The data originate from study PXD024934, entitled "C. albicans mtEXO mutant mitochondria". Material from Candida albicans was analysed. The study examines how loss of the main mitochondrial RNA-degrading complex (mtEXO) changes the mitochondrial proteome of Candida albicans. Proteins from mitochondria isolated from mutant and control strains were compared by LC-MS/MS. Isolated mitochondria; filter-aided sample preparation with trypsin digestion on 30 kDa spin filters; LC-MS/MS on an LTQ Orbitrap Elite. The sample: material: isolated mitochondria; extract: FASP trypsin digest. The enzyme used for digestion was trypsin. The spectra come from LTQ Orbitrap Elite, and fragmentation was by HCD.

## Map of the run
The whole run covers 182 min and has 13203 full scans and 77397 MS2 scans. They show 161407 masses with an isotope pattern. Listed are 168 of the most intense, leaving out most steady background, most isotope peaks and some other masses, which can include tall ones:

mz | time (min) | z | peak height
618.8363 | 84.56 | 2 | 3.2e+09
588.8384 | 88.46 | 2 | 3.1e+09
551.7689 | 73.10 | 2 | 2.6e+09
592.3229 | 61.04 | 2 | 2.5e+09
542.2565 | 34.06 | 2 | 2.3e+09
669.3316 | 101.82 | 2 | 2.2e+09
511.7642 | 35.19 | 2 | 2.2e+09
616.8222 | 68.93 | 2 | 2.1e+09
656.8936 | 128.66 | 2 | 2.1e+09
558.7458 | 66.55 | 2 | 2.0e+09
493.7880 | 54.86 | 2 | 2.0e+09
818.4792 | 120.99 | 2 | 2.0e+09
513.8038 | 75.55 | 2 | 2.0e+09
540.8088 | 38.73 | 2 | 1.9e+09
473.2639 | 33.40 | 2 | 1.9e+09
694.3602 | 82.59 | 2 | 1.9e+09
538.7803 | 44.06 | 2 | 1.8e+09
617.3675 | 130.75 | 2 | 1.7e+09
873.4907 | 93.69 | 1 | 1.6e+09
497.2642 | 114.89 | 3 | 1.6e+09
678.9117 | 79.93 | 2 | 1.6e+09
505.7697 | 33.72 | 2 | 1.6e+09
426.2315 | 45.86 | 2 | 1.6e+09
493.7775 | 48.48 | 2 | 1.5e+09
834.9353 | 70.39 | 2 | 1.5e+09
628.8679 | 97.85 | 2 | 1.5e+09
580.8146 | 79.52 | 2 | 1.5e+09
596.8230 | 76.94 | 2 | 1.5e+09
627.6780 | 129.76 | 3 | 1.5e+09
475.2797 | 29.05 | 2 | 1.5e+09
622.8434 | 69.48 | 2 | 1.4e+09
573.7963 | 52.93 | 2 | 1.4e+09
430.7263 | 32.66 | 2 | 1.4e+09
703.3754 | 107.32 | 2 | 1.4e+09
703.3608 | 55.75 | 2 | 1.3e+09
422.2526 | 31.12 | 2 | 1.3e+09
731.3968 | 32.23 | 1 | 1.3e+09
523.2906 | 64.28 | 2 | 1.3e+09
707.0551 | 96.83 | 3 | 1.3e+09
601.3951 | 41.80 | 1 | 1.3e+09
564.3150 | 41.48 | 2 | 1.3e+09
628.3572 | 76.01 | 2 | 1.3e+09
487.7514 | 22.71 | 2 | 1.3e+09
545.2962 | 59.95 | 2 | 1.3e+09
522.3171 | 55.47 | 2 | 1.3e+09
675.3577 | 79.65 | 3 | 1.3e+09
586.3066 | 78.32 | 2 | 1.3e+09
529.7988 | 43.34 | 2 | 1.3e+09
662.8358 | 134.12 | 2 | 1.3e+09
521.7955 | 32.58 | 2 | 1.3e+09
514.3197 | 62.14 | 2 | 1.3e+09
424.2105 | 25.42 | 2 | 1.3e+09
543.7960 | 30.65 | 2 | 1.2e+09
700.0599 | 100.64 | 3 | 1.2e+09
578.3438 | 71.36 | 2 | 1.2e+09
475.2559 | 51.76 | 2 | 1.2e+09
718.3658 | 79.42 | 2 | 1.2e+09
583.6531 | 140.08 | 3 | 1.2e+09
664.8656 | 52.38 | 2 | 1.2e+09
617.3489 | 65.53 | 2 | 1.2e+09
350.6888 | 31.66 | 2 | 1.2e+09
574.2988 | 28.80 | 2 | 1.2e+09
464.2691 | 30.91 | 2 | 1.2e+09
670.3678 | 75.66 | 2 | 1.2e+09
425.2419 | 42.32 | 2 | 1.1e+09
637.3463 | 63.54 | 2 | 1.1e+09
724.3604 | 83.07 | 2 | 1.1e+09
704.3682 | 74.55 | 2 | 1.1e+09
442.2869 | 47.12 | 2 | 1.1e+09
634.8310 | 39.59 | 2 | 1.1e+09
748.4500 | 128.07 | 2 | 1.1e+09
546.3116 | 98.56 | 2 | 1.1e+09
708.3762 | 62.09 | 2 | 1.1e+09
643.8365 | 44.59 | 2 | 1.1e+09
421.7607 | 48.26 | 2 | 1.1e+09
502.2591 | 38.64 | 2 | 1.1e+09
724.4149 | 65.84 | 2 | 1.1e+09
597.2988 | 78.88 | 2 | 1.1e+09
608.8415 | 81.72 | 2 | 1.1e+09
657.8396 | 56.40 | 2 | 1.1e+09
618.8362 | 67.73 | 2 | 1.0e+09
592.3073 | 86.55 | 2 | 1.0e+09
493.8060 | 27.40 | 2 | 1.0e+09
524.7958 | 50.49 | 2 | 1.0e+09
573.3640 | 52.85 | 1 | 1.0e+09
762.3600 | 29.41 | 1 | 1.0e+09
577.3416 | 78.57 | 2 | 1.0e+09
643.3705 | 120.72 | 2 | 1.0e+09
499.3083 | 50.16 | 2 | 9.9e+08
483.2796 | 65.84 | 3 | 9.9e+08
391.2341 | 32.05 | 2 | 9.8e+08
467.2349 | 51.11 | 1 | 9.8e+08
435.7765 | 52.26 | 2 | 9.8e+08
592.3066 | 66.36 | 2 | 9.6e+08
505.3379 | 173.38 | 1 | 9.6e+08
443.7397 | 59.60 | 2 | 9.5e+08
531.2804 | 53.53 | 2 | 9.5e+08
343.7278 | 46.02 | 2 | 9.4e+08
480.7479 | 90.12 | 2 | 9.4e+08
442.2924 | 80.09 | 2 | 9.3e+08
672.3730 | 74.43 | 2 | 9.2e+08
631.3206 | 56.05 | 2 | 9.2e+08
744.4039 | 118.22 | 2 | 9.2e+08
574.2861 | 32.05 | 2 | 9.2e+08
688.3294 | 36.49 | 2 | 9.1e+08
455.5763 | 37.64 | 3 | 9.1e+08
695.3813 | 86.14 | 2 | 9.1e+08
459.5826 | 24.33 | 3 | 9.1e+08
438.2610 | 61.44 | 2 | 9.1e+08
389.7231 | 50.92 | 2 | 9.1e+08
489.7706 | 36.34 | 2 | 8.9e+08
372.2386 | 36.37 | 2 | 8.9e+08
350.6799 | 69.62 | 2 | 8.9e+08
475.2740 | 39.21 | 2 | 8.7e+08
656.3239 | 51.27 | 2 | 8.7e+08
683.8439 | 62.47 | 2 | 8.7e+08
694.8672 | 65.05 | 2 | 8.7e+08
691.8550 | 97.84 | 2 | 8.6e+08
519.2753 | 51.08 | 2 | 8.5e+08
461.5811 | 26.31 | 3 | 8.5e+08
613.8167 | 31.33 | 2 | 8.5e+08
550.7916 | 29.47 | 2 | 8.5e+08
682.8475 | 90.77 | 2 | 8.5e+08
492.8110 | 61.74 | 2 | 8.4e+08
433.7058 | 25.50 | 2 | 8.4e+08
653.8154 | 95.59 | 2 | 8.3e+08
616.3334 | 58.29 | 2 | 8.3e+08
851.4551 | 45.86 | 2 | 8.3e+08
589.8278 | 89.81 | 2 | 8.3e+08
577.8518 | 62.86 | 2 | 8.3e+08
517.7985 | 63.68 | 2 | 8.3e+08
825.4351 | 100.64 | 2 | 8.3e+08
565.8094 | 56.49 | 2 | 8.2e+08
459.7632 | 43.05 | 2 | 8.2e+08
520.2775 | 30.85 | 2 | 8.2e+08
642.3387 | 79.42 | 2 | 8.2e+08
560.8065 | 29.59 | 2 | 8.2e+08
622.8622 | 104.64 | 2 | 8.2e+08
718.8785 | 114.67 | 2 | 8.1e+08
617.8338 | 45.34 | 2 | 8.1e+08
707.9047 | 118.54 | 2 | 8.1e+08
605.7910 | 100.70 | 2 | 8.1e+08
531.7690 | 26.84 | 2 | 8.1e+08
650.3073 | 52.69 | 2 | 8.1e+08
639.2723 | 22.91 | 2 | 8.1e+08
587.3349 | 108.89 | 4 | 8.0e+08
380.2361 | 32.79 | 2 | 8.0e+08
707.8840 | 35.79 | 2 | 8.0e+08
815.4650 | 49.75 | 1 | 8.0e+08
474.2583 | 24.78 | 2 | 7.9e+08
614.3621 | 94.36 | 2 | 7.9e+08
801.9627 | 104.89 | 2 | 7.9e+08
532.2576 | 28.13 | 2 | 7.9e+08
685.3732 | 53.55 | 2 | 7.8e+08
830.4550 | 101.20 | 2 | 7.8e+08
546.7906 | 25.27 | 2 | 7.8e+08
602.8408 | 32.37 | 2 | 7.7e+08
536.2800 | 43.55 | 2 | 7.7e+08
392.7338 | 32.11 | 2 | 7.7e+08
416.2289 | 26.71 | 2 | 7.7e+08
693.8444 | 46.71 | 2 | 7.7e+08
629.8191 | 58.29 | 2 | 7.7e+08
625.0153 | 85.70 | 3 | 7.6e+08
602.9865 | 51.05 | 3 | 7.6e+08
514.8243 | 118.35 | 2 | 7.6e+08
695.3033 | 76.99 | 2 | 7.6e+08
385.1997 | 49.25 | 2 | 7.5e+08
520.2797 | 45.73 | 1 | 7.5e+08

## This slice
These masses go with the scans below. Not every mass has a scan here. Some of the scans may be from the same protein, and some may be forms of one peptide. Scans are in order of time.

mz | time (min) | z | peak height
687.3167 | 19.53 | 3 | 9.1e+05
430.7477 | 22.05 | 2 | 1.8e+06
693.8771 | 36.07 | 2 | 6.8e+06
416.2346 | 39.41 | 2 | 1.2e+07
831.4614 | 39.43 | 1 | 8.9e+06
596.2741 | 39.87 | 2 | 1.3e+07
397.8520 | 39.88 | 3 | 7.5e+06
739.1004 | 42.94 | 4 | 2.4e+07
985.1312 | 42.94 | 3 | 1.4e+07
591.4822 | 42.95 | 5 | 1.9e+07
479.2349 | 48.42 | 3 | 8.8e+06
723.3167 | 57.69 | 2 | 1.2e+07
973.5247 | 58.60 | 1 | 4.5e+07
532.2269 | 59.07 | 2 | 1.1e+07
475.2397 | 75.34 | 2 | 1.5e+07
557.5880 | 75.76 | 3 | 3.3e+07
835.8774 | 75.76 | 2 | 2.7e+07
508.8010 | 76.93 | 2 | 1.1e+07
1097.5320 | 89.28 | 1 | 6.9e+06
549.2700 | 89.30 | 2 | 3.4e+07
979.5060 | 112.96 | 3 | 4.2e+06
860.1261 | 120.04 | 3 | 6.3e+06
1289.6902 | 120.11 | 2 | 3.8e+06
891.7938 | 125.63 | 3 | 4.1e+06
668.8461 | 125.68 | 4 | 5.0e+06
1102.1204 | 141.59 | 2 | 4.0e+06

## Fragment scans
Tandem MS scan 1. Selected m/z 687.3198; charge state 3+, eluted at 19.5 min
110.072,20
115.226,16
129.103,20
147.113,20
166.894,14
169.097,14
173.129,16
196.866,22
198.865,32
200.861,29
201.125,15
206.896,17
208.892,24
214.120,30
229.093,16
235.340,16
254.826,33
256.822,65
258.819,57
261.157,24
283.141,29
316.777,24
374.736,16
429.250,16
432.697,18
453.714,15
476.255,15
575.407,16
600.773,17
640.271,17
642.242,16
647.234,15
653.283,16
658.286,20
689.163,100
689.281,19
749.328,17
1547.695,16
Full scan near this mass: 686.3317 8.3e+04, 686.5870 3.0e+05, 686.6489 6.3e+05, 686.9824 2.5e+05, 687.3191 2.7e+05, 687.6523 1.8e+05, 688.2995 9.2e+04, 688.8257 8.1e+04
Candidate: VNSLNNTN[+0.9840]GGSNGTNHSQGGK at M+2
Reliability: 80%
Other contenders: VNSLNNTNGGSN[+0.9840]GTNHSQGGK at M+2, probability 5%
Interpreted peaks for the leading candidate: 110.072 (immonium H); 129.103 (y1-H2O); 147.113 (y1); 214.120 (b2); 261.157 (y3); 283.141 (b3-H2O); 600.773 (y13^2); 658.286 (y14^2)

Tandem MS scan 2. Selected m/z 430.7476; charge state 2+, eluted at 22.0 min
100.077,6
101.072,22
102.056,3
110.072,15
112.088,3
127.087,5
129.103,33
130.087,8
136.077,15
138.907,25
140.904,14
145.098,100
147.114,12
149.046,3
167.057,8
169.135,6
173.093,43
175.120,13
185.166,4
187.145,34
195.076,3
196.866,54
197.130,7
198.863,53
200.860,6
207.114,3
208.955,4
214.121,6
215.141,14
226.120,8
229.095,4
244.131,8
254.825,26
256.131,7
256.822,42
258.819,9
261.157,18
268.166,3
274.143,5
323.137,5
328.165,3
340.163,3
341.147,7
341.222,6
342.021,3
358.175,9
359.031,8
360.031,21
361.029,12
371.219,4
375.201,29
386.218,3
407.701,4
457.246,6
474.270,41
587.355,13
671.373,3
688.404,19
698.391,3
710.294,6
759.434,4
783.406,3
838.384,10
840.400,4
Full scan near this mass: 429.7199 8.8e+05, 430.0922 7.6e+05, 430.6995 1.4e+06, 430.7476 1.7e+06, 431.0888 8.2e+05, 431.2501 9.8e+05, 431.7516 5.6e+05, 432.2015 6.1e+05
Candidate: TATIVNNK
Reliability: 99%
Interpreted peaks: 129.103 (y1-H2O); 130.087 (y1-NH3); 145.098 (a2); 147.114 (y1); 173.093 (b2); 244.131 (y2-NH3); 256.131 (b3-H2O); 261.157 (y2); 274.143 (b3); 328.165 (VNN internal); 358.175 (y3-NH3); 371.219 (y7-H2O^2); 375.201 (y3); 457.246 (y4-NH3); 474.270 (y4); 587.355 (y5); 671.373 (y6-NH3); 688.404 (y6); 759.434 (y7)

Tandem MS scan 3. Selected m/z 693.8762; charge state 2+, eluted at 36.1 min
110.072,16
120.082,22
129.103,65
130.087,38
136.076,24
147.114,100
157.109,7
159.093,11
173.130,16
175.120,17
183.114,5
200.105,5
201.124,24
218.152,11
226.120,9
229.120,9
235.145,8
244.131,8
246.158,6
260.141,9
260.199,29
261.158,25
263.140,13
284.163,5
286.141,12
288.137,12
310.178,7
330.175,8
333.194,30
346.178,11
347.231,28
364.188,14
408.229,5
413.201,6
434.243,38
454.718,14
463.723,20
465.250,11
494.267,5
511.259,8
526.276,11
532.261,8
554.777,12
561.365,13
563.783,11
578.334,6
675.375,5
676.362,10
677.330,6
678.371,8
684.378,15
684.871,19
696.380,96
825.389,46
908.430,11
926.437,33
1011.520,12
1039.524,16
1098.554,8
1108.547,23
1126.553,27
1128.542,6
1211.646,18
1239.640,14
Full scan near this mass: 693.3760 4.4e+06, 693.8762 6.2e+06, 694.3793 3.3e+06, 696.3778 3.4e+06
Candidate: RPQGSPSDTLSIK at M+1
Reliability: 99%
Interpreted peaks: 129.103 (y1-H2O); 130.087 (y1-NH3); 147.114 (y1); 173.130 (LS-CO internal); 183.114 (LS-H2O internal); 201.124 (LS internal); 226.120 (PQ internal); 260.199 (y2); 347.231 (y3); 413.201 (b8^2); 454.718 (b9-H2O^2); 463.723 (b9^2); 465.250 (y9-H2O^2); 511.259 (b10-H2O^2); 526.276 (b5); 554.777 (b11-H2O^2); 561.365 (y5); 563.783 (b11^2); 684.378 (parent-H2O^2); 684.871 (parent-NH3^2); 825.389 (b8); 908.430 (b9-H2O); 926.437 (b9); 1039.524 (b10); 1098.554 (a11); 1108.547 (b11-H2O); 1126.553 (b11); 1211.646 (a12); 1239.640 (b12)

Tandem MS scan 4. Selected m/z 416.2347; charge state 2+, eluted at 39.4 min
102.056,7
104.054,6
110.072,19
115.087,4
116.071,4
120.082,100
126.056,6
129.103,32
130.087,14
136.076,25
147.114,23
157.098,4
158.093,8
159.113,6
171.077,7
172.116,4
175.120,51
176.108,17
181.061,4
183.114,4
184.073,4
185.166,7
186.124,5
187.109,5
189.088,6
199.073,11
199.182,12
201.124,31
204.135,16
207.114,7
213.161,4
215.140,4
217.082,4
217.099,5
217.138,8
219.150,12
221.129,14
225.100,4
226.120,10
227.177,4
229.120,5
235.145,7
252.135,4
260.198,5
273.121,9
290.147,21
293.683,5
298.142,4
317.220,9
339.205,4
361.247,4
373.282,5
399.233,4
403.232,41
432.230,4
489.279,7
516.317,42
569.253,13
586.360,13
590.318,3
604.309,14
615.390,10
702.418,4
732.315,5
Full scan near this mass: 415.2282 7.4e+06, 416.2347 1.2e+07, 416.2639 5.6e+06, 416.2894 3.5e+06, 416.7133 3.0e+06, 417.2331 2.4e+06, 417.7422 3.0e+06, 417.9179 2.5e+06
Candidate: ESVLIDR
Reliability: 99%
Interpreted peaks: 102.056 (a1); 158.093 (y1-NH3); 175.120 (y1); 189.088 (a2); 199.073 (b2-H2O); 217.082 (b2); 273.121 (y2-NH3); 290.147 (y2); 298.142 (b3-H2O); 403.232 (y3); 516.317 (y4); 615.390 (y5); 702.418 (y6)

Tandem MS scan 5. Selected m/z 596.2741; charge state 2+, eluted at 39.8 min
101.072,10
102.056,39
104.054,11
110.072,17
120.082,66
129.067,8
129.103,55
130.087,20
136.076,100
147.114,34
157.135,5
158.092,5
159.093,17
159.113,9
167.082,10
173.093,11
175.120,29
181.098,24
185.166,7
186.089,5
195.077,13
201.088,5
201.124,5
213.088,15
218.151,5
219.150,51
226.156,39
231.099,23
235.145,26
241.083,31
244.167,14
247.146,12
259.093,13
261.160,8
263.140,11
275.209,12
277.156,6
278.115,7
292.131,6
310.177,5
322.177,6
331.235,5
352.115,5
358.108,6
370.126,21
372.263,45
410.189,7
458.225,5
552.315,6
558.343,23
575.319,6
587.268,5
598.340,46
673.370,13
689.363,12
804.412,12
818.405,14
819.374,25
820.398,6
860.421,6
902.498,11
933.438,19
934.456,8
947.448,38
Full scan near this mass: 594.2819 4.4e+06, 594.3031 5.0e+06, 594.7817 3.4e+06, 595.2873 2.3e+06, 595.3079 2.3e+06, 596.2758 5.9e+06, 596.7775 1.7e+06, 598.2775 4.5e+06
Candidate: EEEMDWPKK
Reliability: 99%
Interpreted peaks: 102.056 (a1); 104.054 (immonium M); 129.103 (y1-H2O); 130.087 (y1-NH3); 147.114 (y1); 159.093 (immonium W); 231.099 (a2); 241.083 (b2-H2O); 259.093 (b2); 275.209 (y2); 370.126 (b3-H2O); 372.263 (y3); 458.225 (y7-H2O^2); 558.343 (y4); 587.268 (parent-H2O^2); 673.370 (y5); 804.412 (y6)

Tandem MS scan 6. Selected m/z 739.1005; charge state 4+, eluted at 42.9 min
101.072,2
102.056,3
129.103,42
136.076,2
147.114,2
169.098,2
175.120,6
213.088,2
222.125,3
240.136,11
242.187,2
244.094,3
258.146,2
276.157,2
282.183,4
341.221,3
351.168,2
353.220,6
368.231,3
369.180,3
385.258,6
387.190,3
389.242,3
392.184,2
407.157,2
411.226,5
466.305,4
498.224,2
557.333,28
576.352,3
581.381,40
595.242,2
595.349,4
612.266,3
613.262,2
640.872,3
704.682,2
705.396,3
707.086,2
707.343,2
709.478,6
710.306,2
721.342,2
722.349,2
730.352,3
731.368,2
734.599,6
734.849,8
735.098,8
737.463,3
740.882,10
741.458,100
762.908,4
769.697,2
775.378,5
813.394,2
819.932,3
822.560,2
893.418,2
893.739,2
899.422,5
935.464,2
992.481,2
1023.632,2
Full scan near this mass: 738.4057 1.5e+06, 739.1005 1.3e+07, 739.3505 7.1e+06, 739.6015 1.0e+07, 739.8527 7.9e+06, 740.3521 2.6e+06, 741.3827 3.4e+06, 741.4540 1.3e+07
Candidate: EKEENPDKDDDNDEEQSNLKPVPLR
Reliability: 99%
Interpreted peaks: 101.072 (immonium Q); 102.056 (a1); 175.120 (y1); 240.136 (b2-H2O); 258.146 (b2); 368.231 (y3-NH3); 369.180 (b3-H2O); 385.258 (y3); 387.190 (b3); 498.224 (b4-H2O); 576.352 (y10^2); 581.381 (y5); 612.266 (b5-H2O); 640.872 (y11^2); 704.682 (y18^3); 705.396 (y12^2); 709.478 (y6); 710.306 (b6-NH3); 734.599 (parent-H2O^4); 734.849 (parent-NH3^4); 735.098 (parent-NH3^4 isotope); 762.908 (y13^2); 775.378 (y20^3); 813.394 (y21^3); 819.932 (y14^2); 822.560 (y7); 899.422 (y23^3); 992.481 (y17^2); 1023.632 (y9)

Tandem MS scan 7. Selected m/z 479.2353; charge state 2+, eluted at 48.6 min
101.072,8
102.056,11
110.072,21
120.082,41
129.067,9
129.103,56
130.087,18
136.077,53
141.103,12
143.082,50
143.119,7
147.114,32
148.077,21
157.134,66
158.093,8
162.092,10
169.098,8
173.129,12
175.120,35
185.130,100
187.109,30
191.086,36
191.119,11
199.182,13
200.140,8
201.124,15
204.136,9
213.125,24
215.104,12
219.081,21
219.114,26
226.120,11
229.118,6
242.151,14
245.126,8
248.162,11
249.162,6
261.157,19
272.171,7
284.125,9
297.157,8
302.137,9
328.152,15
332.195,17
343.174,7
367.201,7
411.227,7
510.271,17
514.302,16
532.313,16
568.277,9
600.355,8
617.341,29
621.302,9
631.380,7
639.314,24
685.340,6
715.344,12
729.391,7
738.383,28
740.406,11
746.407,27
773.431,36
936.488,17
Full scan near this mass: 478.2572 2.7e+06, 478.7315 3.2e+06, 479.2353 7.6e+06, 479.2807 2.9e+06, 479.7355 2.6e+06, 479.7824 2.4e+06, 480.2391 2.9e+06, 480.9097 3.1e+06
Candidate: SMVETFSR at M+1
Reliability: 99%
Interpreted peaks: 102.056 (immonium E); 120.082 (immonium F); 158.093 (y1-NH3); 175.120 (y1); 191.086 (a2); 219.081 (b2); 245.126 (y2-NH3); 510.271 (y4); 621.302 (y5-H2O); 639.314 (y5); 738.383 (y6)

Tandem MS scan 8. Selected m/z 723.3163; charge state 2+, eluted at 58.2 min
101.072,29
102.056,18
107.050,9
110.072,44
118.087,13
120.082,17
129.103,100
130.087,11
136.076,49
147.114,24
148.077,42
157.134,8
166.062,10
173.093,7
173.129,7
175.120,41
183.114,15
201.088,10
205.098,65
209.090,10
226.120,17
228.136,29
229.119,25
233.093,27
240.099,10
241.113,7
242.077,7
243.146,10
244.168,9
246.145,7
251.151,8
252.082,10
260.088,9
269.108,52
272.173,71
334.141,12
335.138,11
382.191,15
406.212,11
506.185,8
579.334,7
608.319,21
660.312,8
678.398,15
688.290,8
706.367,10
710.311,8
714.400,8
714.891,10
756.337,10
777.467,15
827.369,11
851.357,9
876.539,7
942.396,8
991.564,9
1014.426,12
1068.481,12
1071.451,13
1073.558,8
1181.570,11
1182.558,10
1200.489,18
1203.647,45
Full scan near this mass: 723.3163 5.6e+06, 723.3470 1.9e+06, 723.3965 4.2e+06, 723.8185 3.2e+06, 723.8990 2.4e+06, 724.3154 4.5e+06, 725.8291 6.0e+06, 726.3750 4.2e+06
Candidate: TMTTDVSEMDTSK
Reliability: 25%
Interpreted peaks: 102.056 (immonium E); 129.103 (y1-H2O); 130.087 (y1-NH3); 147.114 (y1); 205.098 (a2); 233.093 (b2); 334.141 (b3); 710.311 (y6)

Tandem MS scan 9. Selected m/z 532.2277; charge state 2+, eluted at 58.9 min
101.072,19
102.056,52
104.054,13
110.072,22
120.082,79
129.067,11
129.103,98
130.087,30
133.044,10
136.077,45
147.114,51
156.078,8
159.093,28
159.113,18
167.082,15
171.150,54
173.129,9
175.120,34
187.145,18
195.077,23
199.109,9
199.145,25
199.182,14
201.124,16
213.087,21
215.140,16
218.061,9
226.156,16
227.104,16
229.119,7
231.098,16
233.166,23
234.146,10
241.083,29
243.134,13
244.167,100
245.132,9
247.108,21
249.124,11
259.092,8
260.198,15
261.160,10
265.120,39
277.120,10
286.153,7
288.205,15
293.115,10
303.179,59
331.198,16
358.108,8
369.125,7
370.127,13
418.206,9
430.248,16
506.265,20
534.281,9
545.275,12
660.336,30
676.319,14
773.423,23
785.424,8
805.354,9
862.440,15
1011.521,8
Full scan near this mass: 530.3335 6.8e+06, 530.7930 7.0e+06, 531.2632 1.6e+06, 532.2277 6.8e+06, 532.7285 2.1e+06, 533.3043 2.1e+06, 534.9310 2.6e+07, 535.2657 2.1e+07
Relative to scan 5, the neutral mass is about 128.09 Da lighter. The peaks in common include scan 5's b2 and y1. Shifted by that mass: that scan's y3 to 244.167 (y2 here), y4 to 430.248 (y3 here), y5 to 545.275 (y4 here), y6 to 676.319 (y5 here).
Candidate: EEEMDWPK
Reliability: 99%
Interpreted peaks: 102.056 (a1); 104.054 (immonium M); 129.103 (y1-H2O); 130.087 (y1-NH3); 147.114 (y1); 159.093 (immonium W); 226.156 (y2-H2O); 231.098 (a2); 241.083 (b2-H2O); 244.167 (y2); 259.092 (b2); 370.127 (b3-H2O); 430.248 (y3); 545.275 (y4); 676.319 (y5); 805.354 (y6)

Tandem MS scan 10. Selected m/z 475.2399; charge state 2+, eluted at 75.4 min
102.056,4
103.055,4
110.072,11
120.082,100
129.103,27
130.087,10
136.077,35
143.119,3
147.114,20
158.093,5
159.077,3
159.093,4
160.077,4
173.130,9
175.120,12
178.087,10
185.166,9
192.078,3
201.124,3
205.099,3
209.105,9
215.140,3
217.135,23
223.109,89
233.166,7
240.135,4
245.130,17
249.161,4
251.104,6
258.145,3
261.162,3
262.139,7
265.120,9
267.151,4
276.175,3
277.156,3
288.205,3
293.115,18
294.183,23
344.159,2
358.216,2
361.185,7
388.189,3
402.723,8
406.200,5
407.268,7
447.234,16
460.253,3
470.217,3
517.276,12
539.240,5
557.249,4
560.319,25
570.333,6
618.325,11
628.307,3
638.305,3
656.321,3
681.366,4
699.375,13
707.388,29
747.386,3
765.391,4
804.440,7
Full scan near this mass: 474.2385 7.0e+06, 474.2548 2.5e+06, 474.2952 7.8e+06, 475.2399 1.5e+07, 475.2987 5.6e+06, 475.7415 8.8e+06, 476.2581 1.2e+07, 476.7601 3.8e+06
Candidate: SYEYLFK
Reliability: 99%
Interpreted peaks: 102.056 (immonium E); 120.082 (immonium F); 129.103 (y1-H2O); 130.087 (y1-NH3); 136.077 (immonium Y); 147.114 (y1); 223.109 (a2); 233.166 (LF-CO internal); 251.104 (b2); 261.162 (LF internal); 265.120 (YE-CO internal); 276.175 (y2-H2O); 277.156 (y2-NH3); 293.115 (YE internal); 294.183 (y2); 388.189 (EYL-H2O internal); 406.200 (EYL internal); 407.268 (y3); 570.333 (y4); 681.366 (y5-H2O); 699.375 (y5)

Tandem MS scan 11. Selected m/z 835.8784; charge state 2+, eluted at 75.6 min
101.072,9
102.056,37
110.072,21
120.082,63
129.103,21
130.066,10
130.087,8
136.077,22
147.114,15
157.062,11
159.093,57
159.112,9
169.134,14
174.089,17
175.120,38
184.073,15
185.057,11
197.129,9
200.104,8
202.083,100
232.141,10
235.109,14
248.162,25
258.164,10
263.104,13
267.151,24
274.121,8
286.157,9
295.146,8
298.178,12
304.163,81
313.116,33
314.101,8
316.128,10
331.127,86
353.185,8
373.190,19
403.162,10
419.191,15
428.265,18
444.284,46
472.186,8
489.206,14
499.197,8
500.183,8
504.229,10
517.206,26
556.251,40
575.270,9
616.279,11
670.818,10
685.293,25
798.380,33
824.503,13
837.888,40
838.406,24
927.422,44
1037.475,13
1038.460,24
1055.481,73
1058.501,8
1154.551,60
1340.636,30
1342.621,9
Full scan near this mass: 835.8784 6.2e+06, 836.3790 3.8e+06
Candidate: NSEWVQELEHDER
Reliability: 99%
Interpreted peaks: 101.072 (immonium Q); 102.056 (immonium E); 110.072 (immonium H); 159.093 (immonium W); 174.089 (a2); 175.120 (y1); 184.073 (b2-H2O); 185.057 (b2-NH3); 202.083 (b2); 258.164 (WV-CO internal); 286.157 (WV internal); 304.163 (y2); 313.116 (b3-H2O); 314.101 (b3-NH3); 331.127 (b3); 403.162 (SEW internal); 419.191 (y3); 499.197 (b4-H2O); 500.183 (b4-NH3); 517.206 (b4); 556.251 (y4); 616.279 (b5); 670.818 (y10^2); 685.293 (y5); 798.380 (y6); 927.422 (y7); 1037.475 (y8-H2O); 1038.460 (y8-NH3); 1055.481 (y8); 1154.551 (y9); 1340.636 (y10)

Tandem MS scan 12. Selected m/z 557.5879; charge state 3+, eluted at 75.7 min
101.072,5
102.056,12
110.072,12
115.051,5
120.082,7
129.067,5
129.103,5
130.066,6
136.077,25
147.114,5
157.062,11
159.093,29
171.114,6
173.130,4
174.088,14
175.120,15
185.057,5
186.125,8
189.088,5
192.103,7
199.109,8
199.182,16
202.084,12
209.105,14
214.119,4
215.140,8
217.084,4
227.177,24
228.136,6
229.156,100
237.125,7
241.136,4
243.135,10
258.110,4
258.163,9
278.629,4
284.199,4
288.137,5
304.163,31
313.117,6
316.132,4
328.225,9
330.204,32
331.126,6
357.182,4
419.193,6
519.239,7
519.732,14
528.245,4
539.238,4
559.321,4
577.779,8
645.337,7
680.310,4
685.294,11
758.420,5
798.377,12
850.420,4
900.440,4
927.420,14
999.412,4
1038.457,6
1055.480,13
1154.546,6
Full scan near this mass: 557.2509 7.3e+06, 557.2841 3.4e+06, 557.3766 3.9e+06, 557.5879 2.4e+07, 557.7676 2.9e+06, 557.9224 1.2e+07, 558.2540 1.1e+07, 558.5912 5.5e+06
The same neutral mass as scan 11, at another charge and at about the same time. Shared peaks include that scan's y1, y2, y3, y5, y6, y7, y8 and y9.
Candidate: NSEWVQELEHDER
Reliability: 99%
Interpreted peaks: 101.072 (immonium Q); 102.056 (immonium E); 110.072 (immonium H); 159.093 (immonium W); 174.088 (a2); 175.120 (y1); 185.057 (b2-NH3); 202.084 (b2); 278.629 (y4^2); 304.163 (y2); 313.117 (b3-H2O); 331.126 (b3); 419.193 (y3); 519.239 (y8-H2O^2); 519.732 (y8-NH3^2); 528.245 (y8^2); 577.779 (y9^2); 685.294 (y5); 798.377 (y6); 927.420 (y7); 1038.457 (y8-NH3); 1055.480 (y8); 1154.546 (y9)

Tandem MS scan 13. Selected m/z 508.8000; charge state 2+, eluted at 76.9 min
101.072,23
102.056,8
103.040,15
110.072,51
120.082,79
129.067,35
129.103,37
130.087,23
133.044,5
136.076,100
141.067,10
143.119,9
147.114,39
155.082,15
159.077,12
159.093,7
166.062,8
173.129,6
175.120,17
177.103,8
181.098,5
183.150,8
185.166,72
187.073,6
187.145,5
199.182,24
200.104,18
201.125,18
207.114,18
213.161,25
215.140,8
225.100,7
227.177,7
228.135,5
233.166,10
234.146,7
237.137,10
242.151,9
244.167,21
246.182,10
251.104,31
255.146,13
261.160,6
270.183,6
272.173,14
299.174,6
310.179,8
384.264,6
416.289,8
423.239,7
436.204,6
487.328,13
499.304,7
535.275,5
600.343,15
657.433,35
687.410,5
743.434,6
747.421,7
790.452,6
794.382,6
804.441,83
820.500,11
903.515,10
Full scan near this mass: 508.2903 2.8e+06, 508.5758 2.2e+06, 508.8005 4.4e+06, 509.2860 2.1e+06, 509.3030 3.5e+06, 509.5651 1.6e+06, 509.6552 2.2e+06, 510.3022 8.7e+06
Candidate: LVGFTNIPR
Reliability: 99%
Interpreted peaks: 120.082 (immonium F); 175.120 (y1); 185.166 (a2); 213.161 (b2); 255.146 (y2-NH3); 270.183 (b3); 272.173 (y2); 499.304 (y4); 747.421 (y6); 804.441 (y7); 903.515 (y8)

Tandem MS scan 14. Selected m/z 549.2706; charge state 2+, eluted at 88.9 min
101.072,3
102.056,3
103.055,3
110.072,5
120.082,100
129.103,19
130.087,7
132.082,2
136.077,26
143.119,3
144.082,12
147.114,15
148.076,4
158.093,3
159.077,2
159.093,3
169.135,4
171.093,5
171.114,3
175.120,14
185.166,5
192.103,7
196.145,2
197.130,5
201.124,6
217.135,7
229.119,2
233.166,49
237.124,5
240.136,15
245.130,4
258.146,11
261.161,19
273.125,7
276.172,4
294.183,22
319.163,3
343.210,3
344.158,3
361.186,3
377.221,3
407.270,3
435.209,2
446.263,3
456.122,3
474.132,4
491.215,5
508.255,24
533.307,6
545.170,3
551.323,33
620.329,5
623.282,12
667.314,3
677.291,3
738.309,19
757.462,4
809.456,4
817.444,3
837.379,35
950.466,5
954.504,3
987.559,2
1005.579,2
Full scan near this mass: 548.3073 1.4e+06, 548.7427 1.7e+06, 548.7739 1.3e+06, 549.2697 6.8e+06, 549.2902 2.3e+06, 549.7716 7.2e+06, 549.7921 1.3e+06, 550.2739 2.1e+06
Candidate: FLVDDFGER
Reliability: 99%
Interpreted peaks: 102.056 (immonium E); 120.082 (immonium F); 158.093 (y1-NH3); 175.120 (y1); 233.166 (a2); 261.161 (b2); 344.158 (y3-NH3); 361.186 (y3); 508.255 (y4); 623.282 (y5); 738.309 (y6); 837.379 (y7); 950.466 (y8)

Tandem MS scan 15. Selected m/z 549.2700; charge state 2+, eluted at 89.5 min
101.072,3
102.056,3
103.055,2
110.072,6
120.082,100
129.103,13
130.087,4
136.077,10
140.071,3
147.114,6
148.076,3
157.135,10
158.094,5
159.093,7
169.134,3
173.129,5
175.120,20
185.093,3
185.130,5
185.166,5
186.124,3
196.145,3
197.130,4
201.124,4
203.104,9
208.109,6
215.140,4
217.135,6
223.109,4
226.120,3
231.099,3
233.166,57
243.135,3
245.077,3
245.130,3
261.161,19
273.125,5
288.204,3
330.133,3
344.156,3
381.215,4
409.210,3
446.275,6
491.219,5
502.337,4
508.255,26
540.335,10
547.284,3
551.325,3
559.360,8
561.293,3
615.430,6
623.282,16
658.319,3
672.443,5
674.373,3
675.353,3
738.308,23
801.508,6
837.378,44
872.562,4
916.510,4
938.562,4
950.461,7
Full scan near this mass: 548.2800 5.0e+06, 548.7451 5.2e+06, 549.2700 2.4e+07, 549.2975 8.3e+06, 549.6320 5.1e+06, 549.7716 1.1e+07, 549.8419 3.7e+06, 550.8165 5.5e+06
The same precursor as scan 14. Recurring here: scan 14's b2, y1, y4, y5, y6, y7 and y8.
Candidate: FLVDDFGER
Reliability: 99%
Interpreted peaks: 102.056 (immonium E); 120.082 (immonium F); 158.094 (y1-NH3); 175.120 (y1); 233.166 (a2); 261.161 (b2); 330.133 (VDD internal); 344.156 (y3-NH3); 508.255 (y4); 623.282 (y5); 738.308 (y6); 837.378 (y7); 950.461 (y8)
Likely also present: QPSLLLGTIR, charge 2, m/z 549.34; its peaks: 226.120 (b2); 288.204 (y2); 446.275 (y4); 559.360 (y5); 672.443 (y6); 872.562 (y8)

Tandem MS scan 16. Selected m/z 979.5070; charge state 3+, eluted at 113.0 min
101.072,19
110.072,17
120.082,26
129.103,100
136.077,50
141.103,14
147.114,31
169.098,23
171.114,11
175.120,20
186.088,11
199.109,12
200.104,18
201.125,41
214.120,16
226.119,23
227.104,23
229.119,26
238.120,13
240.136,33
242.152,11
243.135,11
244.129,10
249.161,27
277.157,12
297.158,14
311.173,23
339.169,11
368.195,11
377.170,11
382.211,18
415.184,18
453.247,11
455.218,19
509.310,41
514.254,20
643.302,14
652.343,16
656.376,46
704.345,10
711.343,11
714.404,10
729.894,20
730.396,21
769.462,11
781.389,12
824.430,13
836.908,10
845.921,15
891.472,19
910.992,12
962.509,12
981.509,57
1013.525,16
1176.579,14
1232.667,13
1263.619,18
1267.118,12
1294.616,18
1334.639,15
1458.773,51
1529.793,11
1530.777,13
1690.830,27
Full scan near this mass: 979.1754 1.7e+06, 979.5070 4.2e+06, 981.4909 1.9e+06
Candidate: YIKPEDYAN[+0.9840]AQLAPELDLSTVVKDDK
Reliability: 60%
Other contenders: YIKPEDYANAQ[+0.9840]LAPELDLSTVVKDDK, probability 20%; YIKPEDYANAQLAPELDLSTVVKDDK at M+1, probability 10%
Either deamidation, or the instrument picked a heavier isotope.
Interpreted peaks for the leading candidate: 101.072 (immonium Q); 129.103 (y1-H2O); 136.077 (immonium Y); 147.114 (y1); 244.129 (y2-H2O); 249.161 (a2); 277.157 (b2); 377.170 (y3); 455.218 (b7^2); 704.345 (b12^2); 729.894 (y13^2); 730.396 (y13^2 isotope); 891.472 (y8); 1232.667 (y11); 1294.616 (b11); 1458.773 (y13); 1529.793 (y14)

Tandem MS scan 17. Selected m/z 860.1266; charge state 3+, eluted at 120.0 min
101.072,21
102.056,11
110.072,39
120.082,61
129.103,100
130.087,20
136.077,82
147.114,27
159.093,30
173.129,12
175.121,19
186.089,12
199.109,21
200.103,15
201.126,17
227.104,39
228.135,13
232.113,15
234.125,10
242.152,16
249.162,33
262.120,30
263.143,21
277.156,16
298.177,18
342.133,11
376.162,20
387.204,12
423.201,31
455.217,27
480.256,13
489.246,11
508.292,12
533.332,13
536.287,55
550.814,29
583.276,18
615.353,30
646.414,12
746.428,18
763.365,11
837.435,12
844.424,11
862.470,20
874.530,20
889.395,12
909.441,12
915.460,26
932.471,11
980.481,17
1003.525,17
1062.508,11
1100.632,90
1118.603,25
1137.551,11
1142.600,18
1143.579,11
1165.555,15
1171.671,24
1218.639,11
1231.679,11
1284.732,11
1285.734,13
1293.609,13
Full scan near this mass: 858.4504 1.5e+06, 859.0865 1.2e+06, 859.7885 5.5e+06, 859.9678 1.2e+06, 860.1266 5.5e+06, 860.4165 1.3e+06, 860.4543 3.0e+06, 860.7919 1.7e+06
Candidate: YIKPEDYANAQLAPELDLSTVVK at M+1
Reliability: 99%
Interpreted peaks: 101.072 (immonium Q); 102.056 (immonium E); 129.103 (y1-H2O); 130.087 (y1-NH3); 136.077 (immonium Y); 147.114 (y1); 173.129 (y3^2); 249.162 (a2); 277.156 (b2); 342.133 (PED internal); 455.217 (b7^2); 533.332 (y5); 550.814 (y10^2); 583.276 (b10^2); 646.414 (y6); 874.530 (y8); 909.441 (b7); 980.481 (b8); 1100.632 (y10); 1142.600 (y21-NH3^2); 1165.555 (b10); 1171.671 (y11); 1284.732 (y12); 1285.734 (y12 isotope); 1293.609 (b11)

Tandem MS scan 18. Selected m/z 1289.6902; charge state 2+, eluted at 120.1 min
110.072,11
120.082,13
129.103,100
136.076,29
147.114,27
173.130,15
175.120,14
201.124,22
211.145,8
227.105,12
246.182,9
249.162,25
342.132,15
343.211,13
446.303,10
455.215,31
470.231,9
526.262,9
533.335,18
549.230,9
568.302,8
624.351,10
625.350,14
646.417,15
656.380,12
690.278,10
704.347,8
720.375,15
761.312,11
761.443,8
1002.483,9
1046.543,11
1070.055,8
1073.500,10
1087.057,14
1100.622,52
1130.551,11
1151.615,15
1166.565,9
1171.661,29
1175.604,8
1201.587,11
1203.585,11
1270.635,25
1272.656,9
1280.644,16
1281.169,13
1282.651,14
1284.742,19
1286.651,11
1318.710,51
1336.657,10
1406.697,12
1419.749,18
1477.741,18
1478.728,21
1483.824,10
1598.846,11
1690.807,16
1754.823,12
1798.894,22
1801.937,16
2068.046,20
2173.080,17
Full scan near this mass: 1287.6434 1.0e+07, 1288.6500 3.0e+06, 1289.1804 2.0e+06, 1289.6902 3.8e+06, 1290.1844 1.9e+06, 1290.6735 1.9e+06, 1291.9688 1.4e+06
Candidate: YIKPEDYANAQLAPELDLSTVVK at M+1
Reliability: 99%
Interpreted peaks: 129.103 (y1-H2O); 136.076 (immonium Y); 147.114 (y1); 246.182 (y2); 249.162 (a2); 342.132 (PED internal); 446.303 (y4); 455.215 (PELD internal); 533.335 (y5); 568.302 (PELDL internal); 646.417 (y6); 690.278 (PEDYAN internal); 761.443 (y7); 1087.057 (y20^2); 1100.622 (y10); 1171.661 (y11); 1284.742 (y12); 1406.697 (b12); 1477.741 (b13); 1483.824 (y14); 1798.894 (b16-H2O); 2173.080 (y20)

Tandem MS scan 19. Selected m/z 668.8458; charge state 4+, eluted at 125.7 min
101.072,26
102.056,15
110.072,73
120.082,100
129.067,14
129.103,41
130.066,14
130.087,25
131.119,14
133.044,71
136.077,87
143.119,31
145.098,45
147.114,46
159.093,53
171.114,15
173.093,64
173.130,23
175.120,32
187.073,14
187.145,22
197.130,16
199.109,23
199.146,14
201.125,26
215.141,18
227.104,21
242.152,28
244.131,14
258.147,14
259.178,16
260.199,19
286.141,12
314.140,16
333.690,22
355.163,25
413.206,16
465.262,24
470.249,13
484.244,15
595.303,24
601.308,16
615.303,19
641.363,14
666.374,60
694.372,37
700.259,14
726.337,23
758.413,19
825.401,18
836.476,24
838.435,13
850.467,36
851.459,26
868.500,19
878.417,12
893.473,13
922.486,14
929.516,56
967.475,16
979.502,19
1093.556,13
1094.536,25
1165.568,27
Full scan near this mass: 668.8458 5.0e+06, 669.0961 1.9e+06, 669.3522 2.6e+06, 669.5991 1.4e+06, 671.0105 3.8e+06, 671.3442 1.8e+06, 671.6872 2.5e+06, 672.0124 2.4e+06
Candidate: AGLC[+57.0215]PEQIGTHTLDHLPSDIAWIK
Reliability: 60%
Interpreted peaks: 101.072 (a2); 102.056 (immonium E); 110.072 (immonium H); 129.067 (b2); 129.103 (y1-H2O); 130.087 (y1-NH3); 133.044 (immonium C(cam)); 147.114 (y1); 159.093 (immonium W); 242.152 (b3); 260.199 (y2); 355.163 (PEQ internal); 413.206 (LPSD internal); 465.262 (y8^2); 484.244 (PSDIA internal); 893.473 (y16-H2O^2); 929.516 (y8)

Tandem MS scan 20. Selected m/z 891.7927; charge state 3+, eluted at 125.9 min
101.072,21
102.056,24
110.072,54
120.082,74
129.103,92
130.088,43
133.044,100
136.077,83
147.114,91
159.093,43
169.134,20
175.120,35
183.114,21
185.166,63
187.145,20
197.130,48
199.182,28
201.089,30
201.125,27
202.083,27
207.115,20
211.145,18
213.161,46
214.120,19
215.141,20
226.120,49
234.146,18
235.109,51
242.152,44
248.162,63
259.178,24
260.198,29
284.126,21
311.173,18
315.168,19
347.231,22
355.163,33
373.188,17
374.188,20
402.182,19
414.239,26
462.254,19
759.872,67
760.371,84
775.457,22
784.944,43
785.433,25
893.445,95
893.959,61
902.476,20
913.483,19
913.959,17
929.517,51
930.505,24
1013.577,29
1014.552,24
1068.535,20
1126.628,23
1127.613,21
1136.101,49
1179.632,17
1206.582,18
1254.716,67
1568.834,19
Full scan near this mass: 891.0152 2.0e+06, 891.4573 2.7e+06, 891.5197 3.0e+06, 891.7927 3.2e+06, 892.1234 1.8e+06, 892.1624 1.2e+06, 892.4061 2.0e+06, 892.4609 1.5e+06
Candidate: AGLC[+57.0215]PEQIGTHTLDHLPSDIAWIK at M+1
Reliability: 90%
Interpreted peaks: 101.072 (a2); 102.056 (immonium E); 110.072 (immonium H); 129.103 (y1-H2O); 130.088 (y1-NH3); 133.044 (immonium C(cam)); 147.114 (y1); 159.093 (immonium W); 242.152 (b3); 260.198 (y2); 355.163 (PEQ internal); 374.188 (a4); 402.182 (b4); 893.959 (y16-NH3^2); 902.476 (y16^2); 929.517 (y8); 1014.552 (y18-NH3^2); 1136.101 (y20^2)

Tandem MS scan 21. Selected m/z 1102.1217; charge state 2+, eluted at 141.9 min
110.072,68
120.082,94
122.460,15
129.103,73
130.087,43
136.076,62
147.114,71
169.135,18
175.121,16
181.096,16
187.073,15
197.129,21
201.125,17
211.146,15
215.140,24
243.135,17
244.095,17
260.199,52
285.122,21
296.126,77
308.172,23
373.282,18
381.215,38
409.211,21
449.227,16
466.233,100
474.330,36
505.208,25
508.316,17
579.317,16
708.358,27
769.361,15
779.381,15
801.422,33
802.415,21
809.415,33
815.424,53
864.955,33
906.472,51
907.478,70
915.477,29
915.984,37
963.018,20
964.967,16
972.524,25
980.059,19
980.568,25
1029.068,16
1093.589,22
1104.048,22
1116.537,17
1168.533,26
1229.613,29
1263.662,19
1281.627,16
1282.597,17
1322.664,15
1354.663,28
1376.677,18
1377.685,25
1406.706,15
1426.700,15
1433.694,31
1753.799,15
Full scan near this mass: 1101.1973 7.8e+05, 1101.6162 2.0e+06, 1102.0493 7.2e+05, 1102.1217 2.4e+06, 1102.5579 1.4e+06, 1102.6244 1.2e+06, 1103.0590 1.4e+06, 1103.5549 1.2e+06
Candidate: unassigned

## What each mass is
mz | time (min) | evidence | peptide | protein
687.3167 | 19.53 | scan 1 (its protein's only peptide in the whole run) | VNSLNNTN[+0.9840]GGSNGTNHSQGGK at M+2 (uncertain) | PTC8 (rests on one peptide)
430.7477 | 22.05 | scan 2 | TATIVNNK | TIM54
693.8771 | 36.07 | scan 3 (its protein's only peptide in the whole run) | RPQGSPSDTLSIK at M+1 | PTC8 (rests on one peptide)
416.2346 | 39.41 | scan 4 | ESVLIDR | HGT3
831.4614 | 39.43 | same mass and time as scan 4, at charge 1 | ESVLIDR | HGT3
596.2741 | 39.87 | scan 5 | EEEMDWPKK | TIM54
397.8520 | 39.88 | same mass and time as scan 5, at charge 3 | EEEMDWPKK | TIM54
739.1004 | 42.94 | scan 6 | EKEENPDKDDDNDEEQSNLKPVPLR | TIM54
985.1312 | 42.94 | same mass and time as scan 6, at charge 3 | EKEENPDKDDDNDEEQSNLKPVPLR | TIM54
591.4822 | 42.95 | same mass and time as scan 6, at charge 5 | EKEENPDKDDDNDEEQSNLKPVPLR | TIM54
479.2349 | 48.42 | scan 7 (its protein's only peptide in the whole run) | SMVETFSR at M+1 | PTC8 (rests on one peptide)
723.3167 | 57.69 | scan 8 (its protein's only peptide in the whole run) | TMTTDVSEMDTSK (only a guess) | Uncharacterized protein (A0A8H6C5J5), if the peptide is right (rests on one peptide)
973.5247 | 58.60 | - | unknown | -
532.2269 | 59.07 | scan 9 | EEEMDWPK | TIM54
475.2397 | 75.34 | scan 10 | SYEYLFK | HGT3
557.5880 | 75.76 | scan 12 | NSEWVQELEHDER | TIM54
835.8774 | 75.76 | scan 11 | NSEWVQELEHDER | TIM54
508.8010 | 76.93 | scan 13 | LVGFTNIPR | TIM54
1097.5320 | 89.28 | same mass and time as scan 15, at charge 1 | FLVDDFGER | TIM54
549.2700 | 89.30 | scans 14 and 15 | FLVDDFGER | TIM54
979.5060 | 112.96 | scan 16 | YIKPEDYAN[+0.9840]AQLAPELDLSTVVKDDK (uncertain) | TIM54
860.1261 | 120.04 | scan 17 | YIKPEDYANAQLAPELDLSTVVK at M+1 | TIM54
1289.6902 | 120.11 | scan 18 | YIKPEDYANAQLAPELDLSTVVK at M+1 | TIM54
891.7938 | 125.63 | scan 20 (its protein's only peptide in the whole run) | AGLC[+57.0215]PEQIGTHTLDHLPSDIAWIK at M+1 | PTC8 (rests on one peptide)
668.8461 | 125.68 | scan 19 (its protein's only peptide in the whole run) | AGLC[+57.0215]PEQIGTHTLDHLPSDIAWIK (uncertain) | PTC8, if the peptide is right (rests on one peptide)
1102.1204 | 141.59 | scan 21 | unknown | -

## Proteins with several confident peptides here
- Scans 1, 3, 7 and 20: 4 peptides of Protein phosphatase (PTC8, Q5AME8). These scans cover residues 141-153, 190-197, 280-303 and 377-397 of its 421 residues. Scan 19 may belong here too.
- Scans 2, 5, 6, 9, 11, 12, 13, 14, 15, 16, 17 and 18: 9 peptides of Mitochondrial import inner membrane translocase subunit TIM54 (TIM54, P48990). These scans cover residues 246-296, 314-322, 332-348, 362-370 and 379-391 of its 400 residues.
- Scans 4 and 10: 2 peptides of Hgt3p (HGT3, Q5A032). These scans cover residues 251-257 and 264-270 of its 647 residues.